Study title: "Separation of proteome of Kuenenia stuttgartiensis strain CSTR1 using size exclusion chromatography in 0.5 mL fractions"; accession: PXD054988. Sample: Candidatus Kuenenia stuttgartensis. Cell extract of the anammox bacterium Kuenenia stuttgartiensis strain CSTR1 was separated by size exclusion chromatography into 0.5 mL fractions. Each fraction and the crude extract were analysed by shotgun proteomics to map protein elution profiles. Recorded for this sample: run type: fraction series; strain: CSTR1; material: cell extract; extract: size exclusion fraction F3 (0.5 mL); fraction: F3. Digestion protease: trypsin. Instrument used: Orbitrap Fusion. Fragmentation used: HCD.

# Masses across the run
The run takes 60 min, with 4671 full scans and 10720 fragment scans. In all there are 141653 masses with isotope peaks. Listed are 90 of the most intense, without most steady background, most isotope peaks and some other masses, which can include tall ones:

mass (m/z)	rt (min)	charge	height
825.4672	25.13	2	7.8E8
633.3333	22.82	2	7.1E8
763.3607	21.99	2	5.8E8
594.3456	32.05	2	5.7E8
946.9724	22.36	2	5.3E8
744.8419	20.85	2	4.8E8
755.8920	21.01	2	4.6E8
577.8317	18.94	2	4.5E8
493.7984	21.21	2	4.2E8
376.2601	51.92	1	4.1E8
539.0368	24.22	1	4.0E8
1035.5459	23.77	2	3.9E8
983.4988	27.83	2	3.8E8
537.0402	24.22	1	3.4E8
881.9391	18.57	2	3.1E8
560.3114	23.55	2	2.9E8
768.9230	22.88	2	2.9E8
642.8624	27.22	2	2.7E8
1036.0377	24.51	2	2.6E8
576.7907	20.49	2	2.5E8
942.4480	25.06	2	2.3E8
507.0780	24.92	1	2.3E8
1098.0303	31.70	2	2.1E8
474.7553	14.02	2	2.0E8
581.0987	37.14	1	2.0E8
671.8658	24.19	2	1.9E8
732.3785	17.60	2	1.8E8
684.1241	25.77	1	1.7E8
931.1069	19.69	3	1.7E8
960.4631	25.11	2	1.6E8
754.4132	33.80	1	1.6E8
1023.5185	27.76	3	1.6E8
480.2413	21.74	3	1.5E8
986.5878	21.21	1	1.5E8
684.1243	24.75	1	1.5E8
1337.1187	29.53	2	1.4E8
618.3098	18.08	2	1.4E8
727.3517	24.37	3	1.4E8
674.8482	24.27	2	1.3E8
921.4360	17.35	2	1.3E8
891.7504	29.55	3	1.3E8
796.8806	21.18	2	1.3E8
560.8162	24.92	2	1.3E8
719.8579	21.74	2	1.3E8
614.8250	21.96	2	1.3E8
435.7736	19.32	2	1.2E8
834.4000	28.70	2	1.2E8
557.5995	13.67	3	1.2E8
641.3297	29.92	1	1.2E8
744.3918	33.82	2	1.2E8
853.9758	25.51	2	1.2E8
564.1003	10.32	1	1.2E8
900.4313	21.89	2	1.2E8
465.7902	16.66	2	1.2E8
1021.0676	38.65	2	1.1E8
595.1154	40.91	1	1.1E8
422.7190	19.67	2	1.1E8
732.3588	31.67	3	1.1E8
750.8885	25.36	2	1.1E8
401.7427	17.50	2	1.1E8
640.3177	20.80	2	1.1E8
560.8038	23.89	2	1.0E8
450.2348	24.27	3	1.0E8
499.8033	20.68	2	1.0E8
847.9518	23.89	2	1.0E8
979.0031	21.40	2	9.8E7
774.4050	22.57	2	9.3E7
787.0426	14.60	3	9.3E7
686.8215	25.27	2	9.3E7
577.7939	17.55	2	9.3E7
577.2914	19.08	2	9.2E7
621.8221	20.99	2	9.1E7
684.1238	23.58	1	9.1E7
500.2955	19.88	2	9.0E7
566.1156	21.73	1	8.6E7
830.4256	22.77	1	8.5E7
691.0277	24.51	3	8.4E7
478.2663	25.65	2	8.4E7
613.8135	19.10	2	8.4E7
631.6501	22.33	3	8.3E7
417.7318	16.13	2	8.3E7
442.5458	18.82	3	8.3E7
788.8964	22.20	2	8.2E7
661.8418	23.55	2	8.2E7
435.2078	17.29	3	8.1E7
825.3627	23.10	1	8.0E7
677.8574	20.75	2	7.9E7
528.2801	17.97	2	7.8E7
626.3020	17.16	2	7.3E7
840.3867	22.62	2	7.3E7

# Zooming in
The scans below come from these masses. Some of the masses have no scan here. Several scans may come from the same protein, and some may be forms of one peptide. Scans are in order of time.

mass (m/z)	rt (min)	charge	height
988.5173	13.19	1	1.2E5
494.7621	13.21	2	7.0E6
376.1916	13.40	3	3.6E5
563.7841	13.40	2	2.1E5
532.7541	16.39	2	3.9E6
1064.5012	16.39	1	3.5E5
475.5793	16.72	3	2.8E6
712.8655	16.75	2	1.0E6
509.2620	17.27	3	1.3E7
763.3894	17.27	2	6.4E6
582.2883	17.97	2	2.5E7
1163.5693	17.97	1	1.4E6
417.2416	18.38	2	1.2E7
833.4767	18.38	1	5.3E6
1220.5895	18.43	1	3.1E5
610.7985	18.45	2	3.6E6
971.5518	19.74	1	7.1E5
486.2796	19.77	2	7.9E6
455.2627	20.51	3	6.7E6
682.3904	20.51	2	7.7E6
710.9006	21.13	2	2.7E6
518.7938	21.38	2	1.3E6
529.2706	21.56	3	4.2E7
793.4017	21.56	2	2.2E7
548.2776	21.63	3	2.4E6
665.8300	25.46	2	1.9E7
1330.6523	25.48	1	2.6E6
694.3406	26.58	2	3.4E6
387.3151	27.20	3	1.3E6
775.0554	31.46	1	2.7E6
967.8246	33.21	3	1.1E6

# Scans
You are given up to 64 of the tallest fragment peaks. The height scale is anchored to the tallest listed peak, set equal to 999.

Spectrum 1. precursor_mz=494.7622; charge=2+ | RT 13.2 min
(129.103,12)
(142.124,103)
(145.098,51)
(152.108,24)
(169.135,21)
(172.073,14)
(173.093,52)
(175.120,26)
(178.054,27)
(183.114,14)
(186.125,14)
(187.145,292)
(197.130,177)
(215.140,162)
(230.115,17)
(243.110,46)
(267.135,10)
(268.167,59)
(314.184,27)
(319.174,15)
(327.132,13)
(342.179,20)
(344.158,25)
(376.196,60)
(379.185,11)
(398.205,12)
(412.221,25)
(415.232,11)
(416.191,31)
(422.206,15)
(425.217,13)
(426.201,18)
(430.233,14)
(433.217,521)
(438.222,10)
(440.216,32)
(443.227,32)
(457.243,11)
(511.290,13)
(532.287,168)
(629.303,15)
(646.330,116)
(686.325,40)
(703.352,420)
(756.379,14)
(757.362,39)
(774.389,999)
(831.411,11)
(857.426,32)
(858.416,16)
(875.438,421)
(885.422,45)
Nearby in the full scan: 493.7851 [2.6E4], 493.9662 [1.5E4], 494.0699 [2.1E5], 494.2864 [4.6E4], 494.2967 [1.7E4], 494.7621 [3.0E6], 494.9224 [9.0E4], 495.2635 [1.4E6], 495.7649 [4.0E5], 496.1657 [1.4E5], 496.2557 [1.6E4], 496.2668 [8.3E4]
Peak annotations:
- y9, 774.389
- y5, 433.217
- y10, 875.438
- y8, 703.352
- a2, 187.145
- b2-H2O, 197.130
- y6, 532.287
- b2, 215.140
- y7, 646.330
- y4, 376.196
- b3-H2O, 268.167
- internal-TA, 173.093
- internal-TA-CO, 145.098
- internal-AGN, 243.110
- y8-NH3, 686.325
- y9-NH3, 757.362
- b5-NH3, 440.216
- y10-H2O, 857.426
- y5-NH3, 416.191
- y1, 175.120
- internal-TAGN, 344.158
- internal-AGNV, 342.179
- internal-TAG, 230.115
- y10-NH3, 858.416
- y7-NH3, 629.303
- y3, 319.174
- y9-H2O, 756.379
- internal-GN, 172.073
- y9-NH3 2+, 379.185
- b5, 457.243
- y10 2+, 438.222
Proposed peptide: ITAGNVGGGSR - very high, 99%
From: Large ribosomal subunit protein uL2 (rplB, Q1Q135, Kuenenia stuttgartiensis)

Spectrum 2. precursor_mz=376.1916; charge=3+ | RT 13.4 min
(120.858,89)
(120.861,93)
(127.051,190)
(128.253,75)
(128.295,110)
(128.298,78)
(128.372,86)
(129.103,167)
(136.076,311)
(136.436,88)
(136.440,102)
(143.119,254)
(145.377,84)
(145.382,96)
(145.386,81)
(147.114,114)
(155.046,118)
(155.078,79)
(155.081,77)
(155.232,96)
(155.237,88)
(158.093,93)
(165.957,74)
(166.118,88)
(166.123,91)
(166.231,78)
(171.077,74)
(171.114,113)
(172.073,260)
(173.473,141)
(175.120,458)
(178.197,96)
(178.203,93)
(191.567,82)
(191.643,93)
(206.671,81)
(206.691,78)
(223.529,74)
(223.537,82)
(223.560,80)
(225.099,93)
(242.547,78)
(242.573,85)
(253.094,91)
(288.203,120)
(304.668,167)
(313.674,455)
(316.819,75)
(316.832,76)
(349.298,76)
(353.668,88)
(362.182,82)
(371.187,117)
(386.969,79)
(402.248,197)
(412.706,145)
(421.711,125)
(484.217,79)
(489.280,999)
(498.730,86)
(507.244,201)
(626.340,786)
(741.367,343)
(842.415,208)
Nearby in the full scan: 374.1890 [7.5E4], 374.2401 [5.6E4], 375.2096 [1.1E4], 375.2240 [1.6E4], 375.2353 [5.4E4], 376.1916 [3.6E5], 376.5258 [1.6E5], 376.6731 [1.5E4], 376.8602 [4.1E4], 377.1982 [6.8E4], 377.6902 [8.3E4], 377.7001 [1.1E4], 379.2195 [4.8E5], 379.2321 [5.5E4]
Peak annotations:
- y4, 489.280
- y5, 626.340
- y1, 175.120
- y5 2+, 313.674
- y6, 741.367
- internal-GN, 172.073
- a2, 143.119
- y7, 842.415
- y9 2+, 507.244
- y3, 402.248
- y5-H2O 2+, 304.668
- y7-H2O 2+, 412.706
- y7 2+, 421.711
- y2, 288.203
- y6 2+, 371.187
- b2, 171.114
- y1-NH3, 158.093
- internal-HS, 225.099
- internal-DH, 253.094
- y9-NH3 2+, 498.730
- y6-H2O 2+, 362.182
Proposed peptide: LGNTDHSNIR - very high, 99%
From: Large ribosomal subunit protein uL2 (rplB, Q1Q135, Kuenenia stuttgartiensis)

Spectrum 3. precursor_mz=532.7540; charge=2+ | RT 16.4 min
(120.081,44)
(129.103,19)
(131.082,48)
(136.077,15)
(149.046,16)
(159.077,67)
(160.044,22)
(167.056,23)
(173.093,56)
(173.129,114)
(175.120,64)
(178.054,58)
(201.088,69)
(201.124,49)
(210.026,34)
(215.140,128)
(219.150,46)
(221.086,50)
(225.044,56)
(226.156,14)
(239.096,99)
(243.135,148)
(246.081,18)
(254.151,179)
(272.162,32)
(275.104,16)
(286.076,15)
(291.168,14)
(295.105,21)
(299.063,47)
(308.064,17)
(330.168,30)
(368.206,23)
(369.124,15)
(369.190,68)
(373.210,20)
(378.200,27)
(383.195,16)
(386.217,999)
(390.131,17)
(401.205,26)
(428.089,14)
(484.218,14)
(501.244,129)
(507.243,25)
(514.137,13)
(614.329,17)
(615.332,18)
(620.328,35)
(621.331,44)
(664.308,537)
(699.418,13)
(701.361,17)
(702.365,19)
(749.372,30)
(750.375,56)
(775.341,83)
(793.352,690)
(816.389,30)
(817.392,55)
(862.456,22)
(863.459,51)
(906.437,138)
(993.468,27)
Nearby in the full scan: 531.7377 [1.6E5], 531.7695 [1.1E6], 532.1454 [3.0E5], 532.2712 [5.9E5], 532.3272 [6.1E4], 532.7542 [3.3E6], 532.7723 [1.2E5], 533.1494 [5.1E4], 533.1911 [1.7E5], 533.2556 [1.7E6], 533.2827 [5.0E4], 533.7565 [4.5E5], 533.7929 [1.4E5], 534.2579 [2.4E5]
Peak annotations:
- y3, 386.217
- y6, 793.352
- y5, 664.308
- b3-H2O, 254.151
- internal-IE, 243.135
- y7, 906.437
- y4, 501.244
- internal-IE-CO, 215.140
- internal-SI-CO, 173.129
- y6-H2O, 775.341
- y3-NH3, 369.190
- b2, 159.077
- y1, 175.120
- internal-SI, 201.124
- a2, 131.082
- b3, 272.162
- internal-SIE, 330.168
- y8, 993.468
- b4, 401.205
- y3-H2O, 368.206
- a4, 373.210
- b4-H2O, 383.195
- Imm-Y, 136.077
- y4-NH3, 484.218
Proposed peptide: ASIEYDPNR - very high, 99%
From: Large ribosomal subunit protein uL2 (rplB, Q1Q135, Kuenenia stuttgartiensis)

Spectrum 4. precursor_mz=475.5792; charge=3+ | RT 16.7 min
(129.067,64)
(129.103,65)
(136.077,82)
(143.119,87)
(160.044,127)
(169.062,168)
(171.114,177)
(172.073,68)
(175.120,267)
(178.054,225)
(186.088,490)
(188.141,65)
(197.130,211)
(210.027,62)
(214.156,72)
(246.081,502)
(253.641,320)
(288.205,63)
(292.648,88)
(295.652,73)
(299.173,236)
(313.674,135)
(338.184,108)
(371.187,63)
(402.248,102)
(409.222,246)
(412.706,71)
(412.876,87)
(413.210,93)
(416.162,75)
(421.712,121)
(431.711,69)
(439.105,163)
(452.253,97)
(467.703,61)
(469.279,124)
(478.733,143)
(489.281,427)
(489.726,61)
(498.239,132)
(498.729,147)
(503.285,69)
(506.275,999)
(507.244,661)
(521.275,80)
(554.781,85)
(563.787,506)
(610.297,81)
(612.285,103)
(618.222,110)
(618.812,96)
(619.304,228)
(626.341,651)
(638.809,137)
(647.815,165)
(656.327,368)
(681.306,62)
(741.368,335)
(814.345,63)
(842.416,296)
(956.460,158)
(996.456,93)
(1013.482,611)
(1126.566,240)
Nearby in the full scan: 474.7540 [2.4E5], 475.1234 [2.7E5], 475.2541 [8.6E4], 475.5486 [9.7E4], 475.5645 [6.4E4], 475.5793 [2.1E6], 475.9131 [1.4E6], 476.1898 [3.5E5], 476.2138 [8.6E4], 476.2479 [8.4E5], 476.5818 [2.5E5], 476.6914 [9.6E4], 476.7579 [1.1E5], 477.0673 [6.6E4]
Relative to scan 2, the neutral mass is about 298.16 Da heavier. Recurring here: scan 2's y4, y5, y5 2+, y6, y6 2+, y7, y7 2+ and y9 2+.
Peak annotations:
- y9 2+, 507.244
- y5, 626.341
- y9, 1013.482
- y10 2+, 563.787
- internal-GQ, 186.088
- y4, 489.281
- y12 2+, 656.327
- y6, 741.368
- y7, 842.416
- y1, 175.120
- y10, 1126.566
- b3, 299.173
- y11-NH3 2+, 619.304
- b2, 171.114
- y12-NH3 2+, 647.815
- y8, 956.460
- y9-NH3 2+, 498.729
- y8 2+, 478.733
- y5 2+, 313.674
- y9-H2O 2+, 498.239
- b5, 469.279
- y7 2+, 421.712
- y3, 402.248
- b5-NH3, 452.253
- y11-H2O 2+, 618.812
- y9-NH3, 996.456
- a2, 143.119
- y10-H2O 2+, 554.781
- y7-H2O 2+, 412.706
- internal-GN, 172.073
- y2, 288.205
- y6 2+, 371.187
Proposed peptide: IGQLGNTDHSNIR - very high, 99%
From: Large ribosomal subunit protein uL2 (rplB, Q1Q135, Kuenenia stuttgartiensis)

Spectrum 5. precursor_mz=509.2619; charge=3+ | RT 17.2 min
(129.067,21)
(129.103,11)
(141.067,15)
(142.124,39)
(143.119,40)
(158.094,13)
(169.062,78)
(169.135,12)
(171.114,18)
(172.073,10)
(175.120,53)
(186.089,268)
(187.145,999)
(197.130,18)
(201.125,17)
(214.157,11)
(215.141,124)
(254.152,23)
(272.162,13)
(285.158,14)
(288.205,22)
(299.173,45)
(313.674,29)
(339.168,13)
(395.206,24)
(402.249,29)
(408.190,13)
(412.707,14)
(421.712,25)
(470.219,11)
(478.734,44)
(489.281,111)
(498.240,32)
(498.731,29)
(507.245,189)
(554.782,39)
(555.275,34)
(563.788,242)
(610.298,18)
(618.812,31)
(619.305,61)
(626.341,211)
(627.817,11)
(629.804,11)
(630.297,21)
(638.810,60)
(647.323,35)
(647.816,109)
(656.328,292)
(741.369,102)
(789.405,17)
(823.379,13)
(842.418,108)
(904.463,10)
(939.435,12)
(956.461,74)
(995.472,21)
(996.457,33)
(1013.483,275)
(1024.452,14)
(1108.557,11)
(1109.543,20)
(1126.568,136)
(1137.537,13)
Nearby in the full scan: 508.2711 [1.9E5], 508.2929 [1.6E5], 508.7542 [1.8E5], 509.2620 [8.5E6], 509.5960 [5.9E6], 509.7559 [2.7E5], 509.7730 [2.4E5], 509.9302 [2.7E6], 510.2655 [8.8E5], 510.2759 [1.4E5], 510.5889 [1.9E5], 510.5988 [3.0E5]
Compared with scan 4, this peptide measures about 101.05 Da heavier. Shared peaks include scan 4's y7 2+, y8, y8 2+, y9, y9 2+, y10, y10 2+ and y12 2+. Moved by the same mass: scan 4's b2 to 272.162 (b3 here).
Peak annotations:
- a2, 187.145
- y12 2+, 656.328
- y9, 1013.483
- internal-GQ, 186.089
- y10 2+, 563.788
- y5, 626.341
- y9 2+, 507.245
- y10, 1126.568
- b2, 215.141
- y4, 489.281
- y12-NH3 2+, 647.816
- y7, 842.418
- y6, 741.369
- y8, 956.461
- y11-NH3 2+, 619.305
- y1, 175.120
- internal-IGQ, 299.173
- y8 2+, 478.734
- internal-IG-CO, 143.119
- y10-H2O 2+, 554.782
- y12-H2O 2+, 647.323
- y10-NH3 2+, 555.275
- y9-NH3, 996.457
- y9-H2O 2+, 498.240
- y11-H2O 2+, 618.812
- y5 2+, 313.674
- y9-NH3 2+, 498.731
- y3, 402.249
- y7 2+, 421.712
- b3-H2O, 254.152
- y2, 288.205
- y9-H2O, 995.472
- y10-NH3, 1109.543
- internal-IG, 171.114
- b2-H2O, 197.130
- internal-LGN, 285.158
- y7-H2O 2+, 412.707
- y1-NH3, 158.094
- b3, 272.162
- y8-NH3, 939.435
- y11 2+, 627.817
- y8-NH3 2+, 470.219
- y10-H2O, 1108.557
- internal-GN, 172.073
Proposed peptide: TIGQLGNTDHSNIR - very high, 99%
From: Large ribosomal subunit protein uL2 (rplB, Q1Q135, Kuenenia stuttgartiensis)

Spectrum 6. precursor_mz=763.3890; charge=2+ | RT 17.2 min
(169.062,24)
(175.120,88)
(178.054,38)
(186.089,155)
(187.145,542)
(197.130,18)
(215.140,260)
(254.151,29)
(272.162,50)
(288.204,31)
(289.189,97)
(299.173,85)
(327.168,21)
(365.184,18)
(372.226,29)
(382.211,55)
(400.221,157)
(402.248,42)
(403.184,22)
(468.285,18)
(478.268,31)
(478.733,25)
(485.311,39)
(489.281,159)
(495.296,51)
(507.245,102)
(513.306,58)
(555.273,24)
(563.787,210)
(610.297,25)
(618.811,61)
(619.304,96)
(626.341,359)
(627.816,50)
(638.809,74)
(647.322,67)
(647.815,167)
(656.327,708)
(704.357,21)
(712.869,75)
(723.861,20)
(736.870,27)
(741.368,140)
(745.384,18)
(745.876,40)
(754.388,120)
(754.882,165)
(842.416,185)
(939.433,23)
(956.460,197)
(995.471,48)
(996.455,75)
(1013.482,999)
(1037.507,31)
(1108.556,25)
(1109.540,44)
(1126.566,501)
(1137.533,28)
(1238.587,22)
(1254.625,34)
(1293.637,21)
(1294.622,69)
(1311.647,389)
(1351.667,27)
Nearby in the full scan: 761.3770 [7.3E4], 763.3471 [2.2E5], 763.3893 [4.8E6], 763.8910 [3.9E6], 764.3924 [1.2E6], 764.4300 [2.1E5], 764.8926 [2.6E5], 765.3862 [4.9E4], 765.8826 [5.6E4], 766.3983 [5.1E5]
The same neutral mass as scan 5, at another charge and at about the same time. The peaks in common include that scan's y8, y8 2+, y9, y9 2+, y10, y10 2+, y11 2+ and y12 2+.
Peak annotations:
- y9, 1013.482
- y12 2+, 656.327
- a2, 187.145
- y10, 1126.566
- y12, 1311.647
- y5, 626.341
- b2, 215.140
- y10 2+, 563.787
- y8, 956.460
- y7, 842.416
- y12-NH3 2+, 647.815
- parent-NH3 2+, 754.882
- y4, 489.281
- b4, 400.221
- internal-GQ, 186.089
- y6, 741.368
- parent-H2O 2+, 754.388
- y9 2+, 507.245
- y11-NH3 2+, 619.304
- y1, 175.120
- internal-IGQ, 299.173
- y13 2+, 712.869
- y9-NH3, 996.455
- y12-NH3, 1294.622
- y12-H2O 2+, 647.322
- y11-H2O 2+, 618.811
- b5, 513.306
- b4-H2O, 382.211
- b5-H2O, 495.296
- y11 2+, 627.816
- b3, 272.162
- y9-H2O, 995.471
- y10-NH3, 1109.540
- y3, 402.248
- a5, 485.311
- y11, 1254.625
- y2, 288.204
- b10, 1037.507
- a4, 372.226
- b3-H2O, 254.151
- b13, 1351.667
- y10-H2O, 1108.556
- y8 2+, 478.733
- y10-NH3 2+, 555.273
- y8-NH3, 939.433
- b12, 1238.587
- y13-NH3 2+, 704.357
- y12-H2O, 1293.637
- b2-H2O, 197.130
Proposed peptide: TIGQLGNTDHSNIR - very high, 99%
From: Large ribosomal subunit protein uL2 (rplB, Q1Q135, Kuenenia stuttgartiensis)

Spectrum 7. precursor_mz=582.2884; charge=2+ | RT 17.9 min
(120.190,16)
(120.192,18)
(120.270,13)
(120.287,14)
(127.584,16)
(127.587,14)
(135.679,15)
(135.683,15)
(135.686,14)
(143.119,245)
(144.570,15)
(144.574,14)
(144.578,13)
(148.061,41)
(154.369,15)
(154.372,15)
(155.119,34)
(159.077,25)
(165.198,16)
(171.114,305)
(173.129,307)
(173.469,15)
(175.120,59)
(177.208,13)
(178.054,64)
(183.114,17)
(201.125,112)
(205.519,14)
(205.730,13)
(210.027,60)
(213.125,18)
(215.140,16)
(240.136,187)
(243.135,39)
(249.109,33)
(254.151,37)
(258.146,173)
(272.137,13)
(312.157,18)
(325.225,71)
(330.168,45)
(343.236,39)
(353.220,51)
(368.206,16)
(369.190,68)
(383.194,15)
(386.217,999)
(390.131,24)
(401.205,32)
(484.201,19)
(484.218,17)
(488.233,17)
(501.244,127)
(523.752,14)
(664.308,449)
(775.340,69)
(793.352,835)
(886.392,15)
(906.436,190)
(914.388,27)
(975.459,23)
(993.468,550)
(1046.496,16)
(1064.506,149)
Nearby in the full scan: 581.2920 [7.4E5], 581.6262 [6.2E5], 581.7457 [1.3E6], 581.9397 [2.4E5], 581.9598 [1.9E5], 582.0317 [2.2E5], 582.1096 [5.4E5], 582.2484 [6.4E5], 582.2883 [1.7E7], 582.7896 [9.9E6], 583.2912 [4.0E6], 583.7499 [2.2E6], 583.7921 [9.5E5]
Compared with scan 3, this peptide measures about 99.07 Da heavier. Recurring here: that scan's y1, y3, y4, y5, y6, y7 and y8. Moved by the same mass: scan 3's b2 to 258.146 (b3 here).
Peak annotations:
- y3, 386.217
- y6, 793.352
- y8, 993.468
- y5, 664.308
- internal-SI-CO, 173.129
- b2, 171.114
- a2, 143.119
- y7, 906.436
- b3-H2O, 240.136
- b3, 258.146
- y9, 1064.506
- y4, 501.244
- internal-SI, 201.125
- y6-H2O, 775.340
- y3-NH3, 369.190
- y1, 175.120
- b4-H2O, 353.220
- internal-SIE, 330.168
- internal-IE, 243.135
- internal-ASIE, 401.205
- internal-AS, 159.077
- y8-H2O, 975.459
- internal-SIE-H2O, 312.157
- y8-H2O 2+, 488.233
- internal-SI-H2O, 183.114
- y4-NH3, 484.218
- y9-H2O, 1046.496
- y3-H2O, 368.206
- internal-IE-CO, 215.140
- y9-H2O 2+, 523.752
- y2-NH3, 272.137
Proposed peptide: VASIEYDPNR - very high, 99%
From: Large ribosomal subunit protein uL2 (rplB, Q1Q135, Kuenenia stuttgartiensis)

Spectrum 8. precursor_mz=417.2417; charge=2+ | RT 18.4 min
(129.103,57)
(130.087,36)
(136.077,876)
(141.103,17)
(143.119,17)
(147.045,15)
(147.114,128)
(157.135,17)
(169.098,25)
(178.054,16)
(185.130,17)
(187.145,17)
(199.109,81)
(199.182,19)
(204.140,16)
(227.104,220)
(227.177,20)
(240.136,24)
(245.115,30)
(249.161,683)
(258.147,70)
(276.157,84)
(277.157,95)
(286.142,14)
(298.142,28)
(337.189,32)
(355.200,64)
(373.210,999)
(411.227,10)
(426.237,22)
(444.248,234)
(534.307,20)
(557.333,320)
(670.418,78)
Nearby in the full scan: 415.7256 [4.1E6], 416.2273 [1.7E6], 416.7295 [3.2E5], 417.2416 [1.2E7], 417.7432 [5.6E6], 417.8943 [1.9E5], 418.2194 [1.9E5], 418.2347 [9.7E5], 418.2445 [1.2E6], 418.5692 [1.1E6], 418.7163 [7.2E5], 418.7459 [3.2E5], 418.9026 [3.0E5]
Peak annotations:
- y3, 373.210
- Imm-Y, 136.077
- a2, 249.161
- y5, 557.333
- y4, 444.248
- internal-PE, 227.104
- y1, 147.114
- b2, 277.157
- y2, 276.157
- internal-PE-CO, 199.109
- y6, 670.418
- y2-H2O, 258.147
- y3-H2O, 355.200
- y1-H2O, 129.103
- y1-NH3, 130.087
- internal-APE, 298.142
- internal-AP, 169.098
- y4-H2O, 426.237
- internal-IL, 227.177
- internal-IL-CO, 199.182
- internal-AP-CO, 141.103
- internal-LA-CO, 157.135
- internal-LA, 185.130
- internal-LAPE, 411.227
Proposed peptide: YILAPEK - very high, 99%
From: Large ribosomal subunit protein uL2 (rplB, Q1Q135, Kuenenia stuttgartiensis)

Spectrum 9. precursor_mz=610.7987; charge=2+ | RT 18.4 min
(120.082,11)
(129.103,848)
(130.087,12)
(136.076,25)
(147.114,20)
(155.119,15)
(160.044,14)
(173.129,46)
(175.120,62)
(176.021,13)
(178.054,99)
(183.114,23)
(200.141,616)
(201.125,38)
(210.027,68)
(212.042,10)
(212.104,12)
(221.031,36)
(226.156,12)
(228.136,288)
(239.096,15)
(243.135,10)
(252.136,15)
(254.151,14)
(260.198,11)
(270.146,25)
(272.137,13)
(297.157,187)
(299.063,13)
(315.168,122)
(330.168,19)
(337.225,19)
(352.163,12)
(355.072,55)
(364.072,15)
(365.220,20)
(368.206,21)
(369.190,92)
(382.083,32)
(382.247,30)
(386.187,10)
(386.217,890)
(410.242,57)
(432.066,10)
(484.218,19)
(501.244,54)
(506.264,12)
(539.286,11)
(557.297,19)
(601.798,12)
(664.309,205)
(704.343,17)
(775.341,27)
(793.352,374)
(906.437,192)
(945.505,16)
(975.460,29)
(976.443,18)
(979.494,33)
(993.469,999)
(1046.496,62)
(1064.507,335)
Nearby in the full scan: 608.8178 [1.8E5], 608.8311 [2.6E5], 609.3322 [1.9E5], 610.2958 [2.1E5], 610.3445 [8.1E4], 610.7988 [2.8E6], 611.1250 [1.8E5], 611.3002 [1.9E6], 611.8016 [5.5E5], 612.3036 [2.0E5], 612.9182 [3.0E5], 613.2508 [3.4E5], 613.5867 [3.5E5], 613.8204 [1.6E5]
Relative to scan 7, this peptide measures about 57.02 Da heavier. Shared peaks include scan 7's y1, y3, y4, y5, y6, y7, y8 and y9. Shifted by that mass: scan 7's b2 to 228.136, b3 to 315.168.
Peak annotations:
- y8, 993.469
- y3, 386.217
- a1, 129.103
- a2, 200.141
- y6, 793.352
- y9, 1064.507
- b2, 228.136
- y5, 664.309
- y7, 906.437
- b3-H2O, 297.157
- b3, 315.168
- y3-NH3, 369.190
- y1, 175.120
- b4-H2O, 410.242
- y4, 501.244
- internal-SI-CO, 173.129
- internal-SI, 201.125
- y8-H2O, 975.460
- y6-H2O, 775.341
- Imm-Y, 136.076
- internal-SI-H2O, 183.114
- y3-H2O, 368.206
- y4-NH3, 484.218
- internal-SIE, 330.168
- b5, 557.297
- y8-NH3, 976.443
- y2-NH3, 272.137
- parent-H2O 2+, 601.798
- internal-PN, 212.104
- b5-H2O, 539.286
- internal-IE, 243.135
Proposed peptide: (cam)-VASIEYDPNR - high, 85%
From: Large ribosomal subunit protein uL2 (rplB, Q1Q135, Kuenenia stuttgartiensis)

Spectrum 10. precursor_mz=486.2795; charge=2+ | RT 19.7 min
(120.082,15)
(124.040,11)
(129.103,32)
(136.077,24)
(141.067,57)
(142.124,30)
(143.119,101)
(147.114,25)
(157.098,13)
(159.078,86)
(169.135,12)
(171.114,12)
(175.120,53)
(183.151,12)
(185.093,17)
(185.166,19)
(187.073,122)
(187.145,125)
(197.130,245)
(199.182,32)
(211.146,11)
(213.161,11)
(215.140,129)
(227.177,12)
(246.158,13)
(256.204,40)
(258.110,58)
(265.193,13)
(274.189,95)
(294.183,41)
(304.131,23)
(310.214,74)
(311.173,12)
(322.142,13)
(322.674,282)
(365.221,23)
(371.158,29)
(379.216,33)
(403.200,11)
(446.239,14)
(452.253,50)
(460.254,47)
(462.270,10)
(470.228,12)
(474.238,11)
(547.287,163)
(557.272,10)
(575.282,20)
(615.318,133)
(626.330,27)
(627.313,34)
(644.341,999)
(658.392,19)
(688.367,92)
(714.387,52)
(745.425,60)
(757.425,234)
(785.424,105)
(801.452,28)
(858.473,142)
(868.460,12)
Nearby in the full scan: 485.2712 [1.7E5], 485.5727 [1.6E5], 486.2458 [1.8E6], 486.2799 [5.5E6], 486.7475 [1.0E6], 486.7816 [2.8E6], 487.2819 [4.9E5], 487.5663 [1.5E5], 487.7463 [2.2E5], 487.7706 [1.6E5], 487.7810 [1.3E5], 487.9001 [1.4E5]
Peak annotations:
- y6, 644.341
- y6 2+, 322.674
- b2-H2O, 197.130
- y7, 757.425
- y5, 547.287
- y8, 858.473
- b2, 215.140
- a2, 187.145
- internal-GE, 187.073
- y2, 274.189
- internal-GE-CO, 159.078
- b3-H2O, 310.214
- y1, 175.120
- y4, 460.254
- y6-NH3, 627.313
- y7 2+, 379.216
- internal-PSGE, 371.158
- y6-H2O, 626.330
- internal-PS, 185.093
- internal-PS-CO, 157.098
- internal-LP-CO, 183.151
- internal-PSGEV, 470.228
- internal-LP, 211.146
Proposed peptide: ITLPSGEVR - very high, 99%
From: Large ribosomal subunit protein uL2 (rplB, Q1Q135, Kuenenia stuttgartiensis)

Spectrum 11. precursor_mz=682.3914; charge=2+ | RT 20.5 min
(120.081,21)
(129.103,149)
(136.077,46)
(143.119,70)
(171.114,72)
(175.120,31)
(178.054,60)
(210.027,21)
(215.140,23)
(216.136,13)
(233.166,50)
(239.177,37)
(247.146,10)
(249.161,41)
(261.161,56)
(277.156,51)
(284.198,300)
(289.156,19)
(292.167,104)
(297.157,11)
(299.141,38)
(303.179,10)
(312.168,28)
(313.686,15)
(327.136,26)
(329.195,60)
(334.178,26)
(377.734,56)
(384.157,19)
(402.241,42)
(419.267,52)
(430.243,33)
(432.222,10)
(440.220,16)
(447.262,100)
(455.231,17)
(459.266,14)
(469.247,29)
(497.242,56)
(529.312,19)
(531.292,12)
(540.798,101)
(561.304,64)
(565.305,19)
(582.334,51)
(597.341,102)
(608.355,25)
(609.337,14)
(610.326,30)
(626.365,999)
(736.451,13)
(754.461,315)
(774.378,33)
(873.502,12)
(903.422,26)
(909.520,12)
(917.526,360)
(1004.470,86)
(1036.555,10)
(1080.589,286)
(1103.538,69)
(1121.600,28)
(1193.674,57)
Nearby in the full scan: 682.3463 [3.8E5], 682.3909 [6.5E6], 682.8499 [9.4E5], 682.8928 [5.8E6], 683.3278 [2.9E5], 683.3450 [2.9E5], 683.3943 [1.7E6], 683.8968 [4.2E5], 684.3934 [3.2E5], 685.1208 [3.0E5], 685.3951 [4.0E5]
Peak annotations:
- y6, 626.365
- y8, 917.526
- y7, 754.461
- b3, 284.198
- y9, 1080.589
- internal-YK, 292.167
- y10 2+, 597.341
- y9 2+, 540.798
- b4, 447.262
- b2, 171.114
- a2, 143.119
- y3, 329.195
- y10, 1193.674
- y7 2+, 377.734
- a4, 419.267
- a5, 582.334
- internal-IY, 277.156
- Imm-Y, 136.077
- internal-IY-CO, 249.161
- internal-YY-CO, 299.141
- y4, 430.243
- y1, 175.120
- b5, 610.326
- y3-NH3, 312.168
- internal-YY, 327.136
- y6-H2O, 608.355
- y5, 529.312
- internal-YYK, 455.231
- internal-IYY, 440.220
- y6 2+, 313.686
- y6-NH3, 609.337
- y8 2+, 459.266
- y7-H2O, 736.451
Proposed peptide: GIIYYKPVTPGR - very high, 99%
From: Large ribosomal subunit protein uL2 (rplB, Q1Q135, Kuenenia stuttgartiensis)

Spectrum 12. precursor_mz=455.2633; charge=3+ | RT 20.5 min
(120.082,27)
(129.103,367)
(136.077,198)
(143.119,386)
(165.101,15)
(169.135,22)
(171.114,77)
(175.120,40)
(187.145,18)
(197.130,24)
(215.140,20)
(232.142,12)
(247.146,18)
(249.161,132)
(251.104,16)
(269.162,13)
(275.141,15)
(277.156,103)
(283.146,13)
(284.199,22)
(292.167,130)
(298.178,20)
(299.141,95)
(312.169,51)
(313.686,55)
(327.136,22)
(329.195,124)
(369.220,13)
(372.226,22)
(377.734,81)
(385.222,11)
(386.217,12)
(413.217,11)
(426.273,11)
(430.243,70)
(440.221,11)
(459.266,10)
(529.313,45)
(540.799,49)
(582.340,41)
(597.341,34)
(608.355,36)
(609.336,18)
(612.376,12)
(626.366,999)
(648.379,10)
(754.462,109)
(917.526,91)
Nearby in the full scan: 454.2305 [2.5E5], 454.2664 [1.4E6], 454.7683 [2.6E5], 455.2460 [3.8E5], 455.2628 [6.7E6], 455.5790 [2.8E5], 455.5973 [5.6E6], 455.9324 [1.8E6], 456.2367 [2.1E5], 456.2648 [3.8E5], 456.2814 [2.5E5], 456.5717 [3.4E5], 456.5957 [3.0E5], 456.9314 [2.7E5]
The same neutral mass as scan 11, in a different charge state and at about the same time. The peaks in common include scan 11's y6, y6 2+, y7, y7 2+, y8, y8 2+, y9 2+ and y10 2+.
Peak annotations:
- y6, 626.366
- a2, 143.119
- Imm-Y, 136.077
- internal-IY-CO, 249.161
- internal-YK, 292.167
- y3, 329.195
- y7, 754.462
- internal-IY, 277.156
- internal-YY-CO, 299.141
- y8, 917.526
- y7 2+, 377.734
- b2, 171.114
- y4, 430.243
- y6 2+, 313.686
- y3-NH3, 312.169
- y9 2+, 540.799
- y5, 529.313
- y1, 175.120
- y6-H2O, 608.355
- y10 2+, 597.341
- internal-PV, 197.130
- internal-YY, 327.136
- internal-PV-CO, 169.135
- b3, 284.199
- internal-PVT, 298.178
- y6-NH3, 609.336
- y3 2+, 165.101
- y7-NH3 2+, 369.220
- y2, 232.142
- y4-NH3, 413.217
- internal-KPVT, 426.273
- internal-IYY, 440.221
- y8 2+, 459.266
Proposed peptide: GIIYYKPVTPGR - very high, 99%
From: Large ribosomal subunit protein uL2 (rplB, Q1Q135, Kuenenia stuttgartiensis)

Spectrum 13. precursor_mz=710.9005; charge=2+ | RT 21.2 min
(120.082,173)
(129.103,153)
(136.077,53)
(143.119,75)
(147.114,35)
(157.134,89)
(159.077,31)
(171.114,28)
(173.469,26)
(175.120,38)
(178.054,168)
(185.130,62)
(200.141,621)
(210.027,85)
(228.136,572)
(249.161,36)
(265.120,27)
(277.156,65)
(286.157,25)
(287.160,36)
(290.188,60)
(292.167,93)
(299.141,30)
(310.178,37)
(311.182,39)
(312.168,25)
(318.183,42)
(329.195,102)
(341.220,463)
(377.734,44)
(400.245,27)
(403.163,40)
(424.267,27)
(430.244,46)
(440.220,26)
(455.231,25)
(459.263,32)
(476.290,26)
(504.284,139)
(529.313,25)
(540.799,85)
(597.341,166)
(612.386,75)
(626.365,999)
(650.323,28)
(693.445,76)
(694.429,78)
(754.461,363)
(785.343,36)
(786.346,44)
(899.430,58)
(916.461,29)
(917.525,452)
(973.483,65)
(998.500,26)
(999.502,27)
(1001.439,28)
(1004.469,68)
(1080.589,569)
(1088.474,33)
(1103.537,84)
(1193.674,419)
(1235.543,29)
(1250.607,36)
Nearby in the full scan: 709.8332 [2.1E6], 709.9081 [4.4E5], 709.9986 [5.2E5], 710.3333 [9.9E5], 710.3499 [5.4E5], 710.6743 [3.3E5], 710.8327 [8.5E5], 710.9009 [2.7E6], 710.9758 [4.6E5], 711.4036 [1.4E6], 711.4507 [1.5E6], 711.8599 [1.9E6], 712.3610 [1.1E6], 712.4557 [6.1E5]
Compared with scan 11, the neutral mass is about 57.02 Da heavier. Shared peaks include scan 11's y7, y7 2+, y8, y8 2+, y9, y9 2+, y10 and y10 2+. Shifted by that mass: scan 11's b2 to 228.136, b3 to 341.220, b4 to 504.284.
Peak annotations:
- y6, 626.365
- a2, 200.141
- b2, 228.136
- y9, 1080.589
- b3, 341.220
- y8, 917.525
- y10, 1193.674
- y7, 754.461
- y10 2+, 597.341
- b4, 504.284
- y3, 329.195
- internal-YK, 292.167
- y9 2+, 540.799
- internal-IY, 277.156
- Imm-Y, 136.077
- y4, 430.244
- y7 2+, 377.734
- y3-H2O, 311.182
- y1, 175.120
- internal-IY-CO, 249.161
- y8 2+, 459.263
- internal-IYY, 440.220
- a4, 476.290
- internal-YYK, 455.231
- y3-NH3, 312.168
- y5, 529.313
Proposed peptide: (cam)-GIIYYKPVTPGR - moderate, 70%
From: Large ribosomal subunit protein uL2 (rplB, Q1Q135, Kuenenia stuttgartiensis), if the peptide is right

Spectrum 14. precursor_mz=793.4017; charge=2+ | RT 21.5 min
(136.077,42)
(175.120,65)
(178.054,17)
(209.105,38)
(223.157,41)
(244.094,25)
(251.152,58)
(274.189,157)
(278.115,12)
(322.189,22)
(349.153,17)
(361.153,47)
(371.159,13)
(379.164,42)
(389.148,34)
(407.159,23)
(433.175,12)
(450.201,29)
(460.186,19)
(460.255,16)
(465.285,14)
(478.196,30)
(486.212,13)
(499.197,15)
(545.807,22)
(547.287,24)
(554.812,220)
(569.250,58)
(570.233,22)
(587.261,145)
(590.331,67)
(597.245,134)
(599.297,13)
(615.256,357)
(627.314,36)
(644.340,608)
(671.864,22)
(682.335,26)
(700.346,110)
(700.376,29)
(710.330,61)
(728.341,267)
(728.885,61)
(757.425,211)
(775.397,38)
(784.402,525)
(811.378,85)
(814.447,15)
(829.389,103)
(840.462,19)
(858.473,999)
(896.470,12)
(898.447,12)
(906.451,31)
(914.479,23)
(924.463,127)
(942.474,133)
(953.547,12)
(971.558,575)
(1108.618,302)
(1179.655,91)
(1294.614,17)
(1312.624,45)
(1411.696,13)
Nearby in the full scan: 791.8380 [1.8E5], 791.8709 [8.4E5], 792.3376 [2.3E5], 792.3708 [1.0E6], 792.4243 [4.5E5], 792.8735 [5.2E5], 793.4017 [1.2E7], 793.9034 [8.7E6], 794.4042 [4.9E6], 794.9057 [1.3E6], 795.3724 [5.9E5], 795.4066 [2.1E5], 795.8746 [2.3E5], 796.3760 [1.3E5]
Compared with scan 10, this peptide measures about 614.24 Da heavier. Shared peaks include that scan's y1, y2, y4, y5, y6, y7 and y8. Shifted by that mass: that scan's b2 to 829.389 (b8 here).
Peak annotations:
- y8, 858.473
- y6, 644.340
- y9, 971.558
- parent-H2O 2+, 784.402
- b6, 615.256
- y10, 1108.618
- b7, 728.341
- y10 2+, 554.812
- y7, 757.425
- y2, 274.189
- a6, 587.261
- b6-H2O, 597.245
- b9, 942.474
- b9-H2O, 924.463
- a7, 700.346
- b8, 829.389
- y11, 1179.655
- b8-H2O, 811.378
- y11 2+, 590.331
- y1, 175.120
- y14 2+, 728.885
- b7-H2O, 710.330
- internal-HI, 251.152
- b13, 1312.624
- a4, 379.164
- Imm-Y, 136.077
- internal-HI-CO, 223.157
- internal-AH, 209.105
- y6-NH3, 627.314
- b4-H2O, 389.148
- b5, 478.196
- a5, 450.201
- y13 2+, 700.376
- b3, 244.094
- y5, 547.287
- a9, 914.479
- b4, 407.159
- internal-AHI, 322.189
- y12 2+, 671.864
- y10-H2O 2+, 545.807
- y8-H2O, 840.462
- b5-H2O, 460.186
- b13-H2O, 1294.614
- internal-GGYA, 349.153
- y4, 460.255
- internal-HITL, 465.285
- internal-PSGE, 371.159
- b14, 1411.696
- internal-GGY, 278.115
- y9-H2O, 953.547
Proposed peptide: EGGYAHITLPSGEVR - very high, 99%
From: Large ribosomal subunit protein uL2 (rplB, Q1Q135, Kuenenia stuttgartiensis)

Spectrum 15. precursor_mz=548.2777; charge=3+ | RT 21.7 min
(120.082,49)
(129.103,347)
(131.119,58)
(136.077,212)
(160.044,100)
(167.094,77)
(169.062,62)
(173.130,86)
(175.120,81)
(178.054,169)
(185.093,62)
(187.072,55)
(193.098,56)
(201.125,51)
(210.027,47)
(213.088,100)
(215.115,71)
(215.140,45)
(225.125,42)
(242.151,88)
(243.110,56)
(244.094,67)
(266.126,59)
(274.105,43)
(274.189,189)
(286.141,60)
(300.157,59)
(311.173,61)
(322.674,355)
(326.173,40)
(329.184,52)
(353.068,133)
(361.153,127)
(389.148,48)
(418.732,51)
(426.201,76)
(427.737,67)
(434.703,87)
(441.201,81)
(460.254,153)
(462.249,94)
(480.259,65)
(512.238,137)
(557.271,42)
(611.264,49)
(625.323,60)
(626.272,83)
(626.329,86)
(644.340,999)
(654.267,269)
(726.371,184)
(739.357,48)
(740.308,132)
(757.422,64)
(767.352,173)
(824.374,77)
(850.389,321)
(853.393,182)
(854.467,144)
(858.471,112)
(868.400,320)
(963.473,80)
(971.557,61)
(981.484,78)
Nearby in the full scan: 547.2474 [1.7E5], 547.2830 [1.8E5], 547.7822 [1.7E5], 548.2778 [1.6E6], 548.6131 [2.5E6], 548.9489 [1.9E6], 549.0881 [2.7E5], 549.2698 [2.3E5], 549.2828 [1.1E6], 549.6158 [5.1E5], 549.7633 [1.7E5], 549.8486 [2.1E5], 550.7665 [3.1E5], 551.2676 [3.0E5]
Relative to scan 14, the neutral mass is about 57.02 Da heavier. The peaks in common include that scan's b3, y1, y2, y4, y6, y7, y8 and y9.
Peak annotations:
- y6, 644.340
- y6 2+, 322.674
- b8-H2O, 868.400
- b6-H2O, 654.267
- Imm-Y, 136.077
- y2, 274.189
- b7-H2O, 767.352
- y4, 460.254
- y8, 858.471
- b8-H2O 2+, 434.703
- y6-H2O, 626.329
- y1, 175.120
- b9-H2O, 981.484
- b3, 244.094
- internal-AH(cam)IT, 480.259
- y7, 757.422
- internal-PS, 185.093
- b2-H2O, 169.062
- y9, 971.557
- internal-GEV, 286.141
- internal-AH(cam), 266.126
- b2, 187.072
- b4-H2O, 389.148
- internal-IT, 215.140
- internal-SGE, 274.105
Proposed peptide: EGGYAH(cam)ITLPSGEVR - moderate, 70%
From: Large ribosomal subunit protein uL2 (rplB, Q1Q135, Kuenenia stuttgartiensis), if the peptide is right

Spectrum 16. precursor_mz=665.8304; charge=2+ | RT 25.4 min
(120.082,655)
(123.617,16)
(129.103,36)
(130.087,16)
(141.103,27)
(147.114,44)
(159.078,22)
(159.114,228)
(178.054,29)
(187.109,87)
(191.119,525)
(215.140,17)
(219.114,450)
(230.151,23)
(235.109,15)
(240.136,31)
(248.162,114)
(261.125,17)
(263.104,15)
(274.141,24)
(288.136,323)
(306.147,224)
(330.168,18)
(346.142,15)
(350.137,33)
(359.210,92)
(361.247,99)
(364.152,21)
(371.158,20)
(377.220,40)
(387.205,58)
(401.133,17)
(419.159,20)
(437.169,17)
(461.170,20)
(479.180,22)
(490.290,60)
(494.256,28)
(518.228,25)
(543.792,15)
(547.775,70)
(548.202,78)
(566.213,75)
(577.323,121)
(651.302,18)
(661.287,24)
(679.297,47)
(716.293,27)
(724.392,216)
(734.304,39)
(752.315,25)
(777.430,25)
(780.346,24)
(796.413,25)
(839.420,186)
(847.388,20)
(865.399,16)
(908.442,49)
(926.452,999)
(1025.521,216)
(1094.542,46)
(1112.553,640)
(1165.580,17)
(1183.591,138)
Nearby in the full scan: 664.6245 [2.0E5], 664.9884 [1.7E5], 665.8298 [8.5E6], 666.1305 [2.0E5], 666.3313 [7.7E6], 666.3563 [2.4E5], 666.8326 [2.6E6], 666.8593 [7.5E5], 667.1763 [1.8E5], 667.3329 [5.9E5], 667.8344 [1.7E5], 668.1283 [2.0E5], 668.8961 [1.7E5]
Peak annotations:
- y8, 926.452
- Imm-F, 120.082
- y10, 1112.553
- a2, 191.119
- b2, 219.114
- b3-H2O, 288.136
- internal-SV-CO, 159.114
- b3, 306.147
- y6, 724.392
- y9, 1025.521
- y7, 839.420
- y11, 1183.591
- y5, 577.323
- y2, 248.162
- y3, 361.247
- internal-SV, 187.109
- y10-H2O 2+, 547.775
- y4, 490.290
- b4-H2O, 387.205
- y8-H2O, 908.442
- y10-H2O, 1094.542
- y1, 147.114
- y1-H2O, 129.103
- internal-SDF, 350.137
- internal-SVS, 274.141
- y2-H2O, 230.151
- internal-AS, 159.078
- internal-DFSE, 479.180
- internal-FSE, 364.152
- internal-SEI, 330.168
- internal-IT, 215.140
- internal-SDFS, 437.169
- y11-H2O, 1165.580
- y1-NH3, 130.087
- internal-FS, 235.109
- internal-DF, 263.104
- internal-FSE-H2O, 346.142
Proposed peptide: FASVSDFSEITK - very high, 99%
From: Large ribosomal subunit protein uL2 (rplB, Q1Q135, Kuenenia stuttgartiensis)

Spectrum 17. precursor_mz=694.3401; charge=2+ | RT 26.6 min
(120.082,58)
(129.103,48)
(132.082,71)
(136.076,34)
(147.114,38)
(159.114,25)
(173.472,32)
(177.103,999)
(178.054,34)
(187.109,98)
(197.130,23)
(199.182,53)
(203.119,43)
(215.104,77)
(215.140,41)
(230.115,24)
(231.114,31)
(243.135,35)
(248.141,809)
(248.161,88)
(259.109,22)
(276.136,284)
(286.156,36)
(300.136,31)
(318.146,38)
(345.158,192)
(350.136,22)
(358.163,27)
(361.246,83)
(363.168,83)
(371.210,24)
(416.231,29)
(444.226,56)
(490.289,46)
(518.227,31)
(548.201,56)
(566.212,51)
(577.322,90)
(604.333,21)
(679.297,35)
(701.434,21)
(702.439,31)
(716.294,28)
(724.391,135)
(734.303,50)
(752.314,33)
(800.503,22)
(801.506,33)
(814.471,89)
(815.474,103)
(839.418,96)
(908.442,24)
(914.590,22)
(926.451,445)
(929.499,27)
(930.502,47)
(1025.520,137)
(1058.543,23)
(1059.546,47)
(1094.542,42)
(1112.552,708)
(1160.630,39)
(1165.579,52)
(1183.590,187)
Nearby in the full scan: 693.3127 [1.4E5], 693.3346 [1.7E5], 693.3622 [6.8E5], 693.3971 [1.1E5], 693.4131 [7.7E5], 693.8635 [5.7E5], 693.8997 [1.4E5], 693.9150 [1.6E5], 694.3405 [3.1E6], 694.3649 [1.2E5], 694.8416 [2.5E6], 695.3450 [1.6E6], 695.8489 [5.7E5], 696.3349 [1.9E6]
Relative to scan 16, this peptide measures about 57.02 Da heavier. The peaks in common include scan 16's y4, y5, y6, y7, y8, y9, y10 and y11. Moved by the same mass: that scan's b2 to 276.136, b3 to 363.168.
Peak annotations:
- a1, 177.103
- a2, 248.141
- y10, 1112.552
- y8, 926.451
- b2, 276.136
- b3-H2O, 345.158
- y11, 1183.590
- y9, 1025.520
- y6, 724.391
- internal-SV, 187.109
- y7, 839.418
- y5, 577.322
- y2, 248.161
- y3, 361.246
- b3, 363.168
- Imm-F, 120.082
- b4-H2O, 444.226
- y11-H2O, 1165.579
- y1-H2O, 129.103
- y4, 490.289
- y10-H2O, 1094.542
- internal-IT, 215.140
- y1, 147.114
- internal-EI, 243.135
- internal-SV-CO, 159.114
- y8-H2O, 908.442
- internal-IT-H2O, 197.130
- internal-SDF, 350.136
Proposed peptide: (cam)-FASVSDFSEITK - moderate, 65%
From: Large ribosomal subunit protein uL2 (rplB, Q1Q135, Kuenenia stuttgartiensis), if the peptide is right

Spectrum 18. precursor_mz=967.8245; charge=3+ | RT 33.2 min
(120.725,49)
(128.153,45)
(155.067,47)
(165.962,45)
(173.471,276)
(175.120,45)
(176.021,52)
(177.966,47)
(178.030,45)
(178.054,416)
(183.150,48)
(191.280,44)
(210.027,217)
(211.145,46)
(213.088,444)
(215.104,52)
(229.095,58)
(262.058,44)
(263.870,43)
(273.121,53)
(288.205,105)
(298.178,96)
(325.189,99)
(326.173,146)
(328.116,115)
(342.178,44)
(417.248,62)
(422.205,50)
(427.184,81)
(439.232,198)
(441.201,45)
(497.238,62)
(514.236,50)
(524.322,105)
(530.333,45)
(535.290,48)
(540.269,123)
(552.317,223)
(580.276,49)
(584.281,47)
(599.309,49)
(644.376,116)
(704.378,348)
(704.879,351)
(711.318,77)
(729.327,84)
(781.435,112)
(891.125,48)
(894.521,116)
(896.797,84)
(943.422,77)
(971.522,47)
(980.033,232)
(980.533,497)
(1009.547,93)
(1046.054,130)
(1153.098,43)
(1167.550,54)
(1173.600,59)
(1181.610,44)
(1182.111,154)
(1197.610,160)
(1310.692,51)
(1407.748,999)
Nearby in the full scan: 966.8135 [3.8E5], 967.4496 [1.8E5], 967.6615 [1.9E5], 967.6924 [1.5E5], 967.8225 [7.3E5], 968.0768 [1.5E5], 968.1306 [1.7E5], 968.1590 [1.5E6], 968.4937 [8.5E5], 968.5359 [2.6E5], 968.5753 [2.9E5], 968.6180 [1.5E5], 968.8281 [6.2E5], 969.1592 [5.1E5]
Peak annotations:
- y12, 1407.748
- y17 2+ 13C, 980.533
- y12 2+ 13C, 704.879
- y12 2+, 704.378
- y17 2+, 980.033
- internal-PLNNI, 552.317
- internal-PLNN, 439.232
- y10, 1197.610
- internal-PDI, 326.173
- b5, 540.269
- y5, 644.376
- y7, 894.521
- internal-DPD, 328.116
- y6, 781.435
- y2, 288.205
- internal-PLN, 325.189
- y8, 1009.547
- b4, 427.184
- b9, 943.422
- y3, 417.248
- internal-PDIGN, 497.238
- internal-GNT, 273.121
- b2, 215.104
- y11, 1310.692
- internal-PLGMD, 514.236
- y10 2+, 599.309
- y17-NH3 2+, 971.522
- y1, 175.120
- y4, 530.333
- internal-DPDI, 441.201
- y21 2+, 1181.610
- internal-LNN, 342.178
- y20 2+, 1153.098
Proposed peptide: VDPDIGNTMPLNNIPLGMDLHNIELR - very high, 99%
From: Large ribosomal subunit protein uL2 (rplB, Q1Q135, Kuenenia stuttgartiensis)

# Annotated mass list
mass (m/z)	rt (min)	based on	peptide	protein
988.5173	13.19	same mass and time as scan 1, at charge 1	ITAGNVGGGSR	rplB
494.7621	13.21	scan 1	ITAGNVGGGSR	rplB
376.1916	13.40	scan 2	LGNTDHSNIR	rplB
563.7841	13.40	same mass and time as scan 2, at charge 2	LGNTDHSNIR	rplB
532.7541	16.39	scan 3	ASIEYDPNR	rplB
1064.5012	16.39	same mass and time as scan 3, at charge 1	ASIEYDPNR	rplB
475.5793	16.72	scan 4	IGQLGNTDHSNIR	rplB
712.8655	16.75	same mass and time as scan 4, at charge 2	IGQLGNTDHSNIR	rplB
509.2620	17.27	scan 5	TIGQLGNTDHSNIR	rplB
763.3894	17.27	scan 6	TIGQLGNTDHSNIR	rplB
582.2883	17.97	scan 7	VASIEYDPNR	rplB
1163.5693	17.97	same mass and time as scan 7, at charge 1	VASIEYDPNR	rplB
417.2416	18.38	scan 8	YILAPEK	rplB
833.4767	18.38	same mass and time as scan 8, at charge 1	YILAPEK	rplB
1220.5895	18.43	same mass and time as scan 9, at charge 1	(cam)-VASIEYDPNR	rplB
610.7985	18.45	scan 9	(cam)-VASIEYDPNR	rplB
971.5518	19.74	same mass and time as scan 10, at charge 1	ITLPSGEVR	rplB
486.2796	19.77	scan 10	ITLPSGEVR	rplB
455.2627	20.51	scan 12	GIIYYKPVTPGR	rplB
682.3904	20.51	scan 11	GIIYYKPVTPGR	rplB
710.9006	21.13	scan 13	(cam)-GIIYYKPVTPGR (uncertain)	rplB, if the peptide is right
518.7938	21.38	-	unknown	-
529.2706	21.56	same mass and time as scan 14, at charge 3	EGGYAHITLPSGEVR	rplB
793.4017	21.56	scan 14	EGGYAHITLPSGEVR	rplB
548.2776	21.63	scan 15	EGGYAH(cam)ITLPSGEVR (uncertain)	rplB, if the peptide is right
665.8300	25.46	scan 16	FASVSDFSEITK	rplB
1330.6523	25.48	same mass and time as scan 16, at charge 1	FASVSDFSEITK	rplB
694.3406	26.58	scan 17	(cam)-FASVSDFSEITK (uncertain)	rplB, if the peptide is right
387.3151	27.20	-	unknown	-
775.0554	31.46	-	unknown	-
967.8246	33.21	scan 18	VDPDIGNTMPLNNIPLGMDLHNIELR	rplB

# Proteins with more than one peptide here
- Scans 1, 2, 3, 4, 5, 6, 7, 8, 9, 10, 11, 12, 14, 16 and 18: 12 peptides of Large ribosomal subunit protein uL2 (rplB, Q1Q135, Kuenenia stuttgartiensis). These scans cover residues 2-13, 15-26, 49-59, 78-87, 103-109, 122-147, 168-182 and 191-204 of its 281 residues. Scans 13, 15 and 17 may belong here too.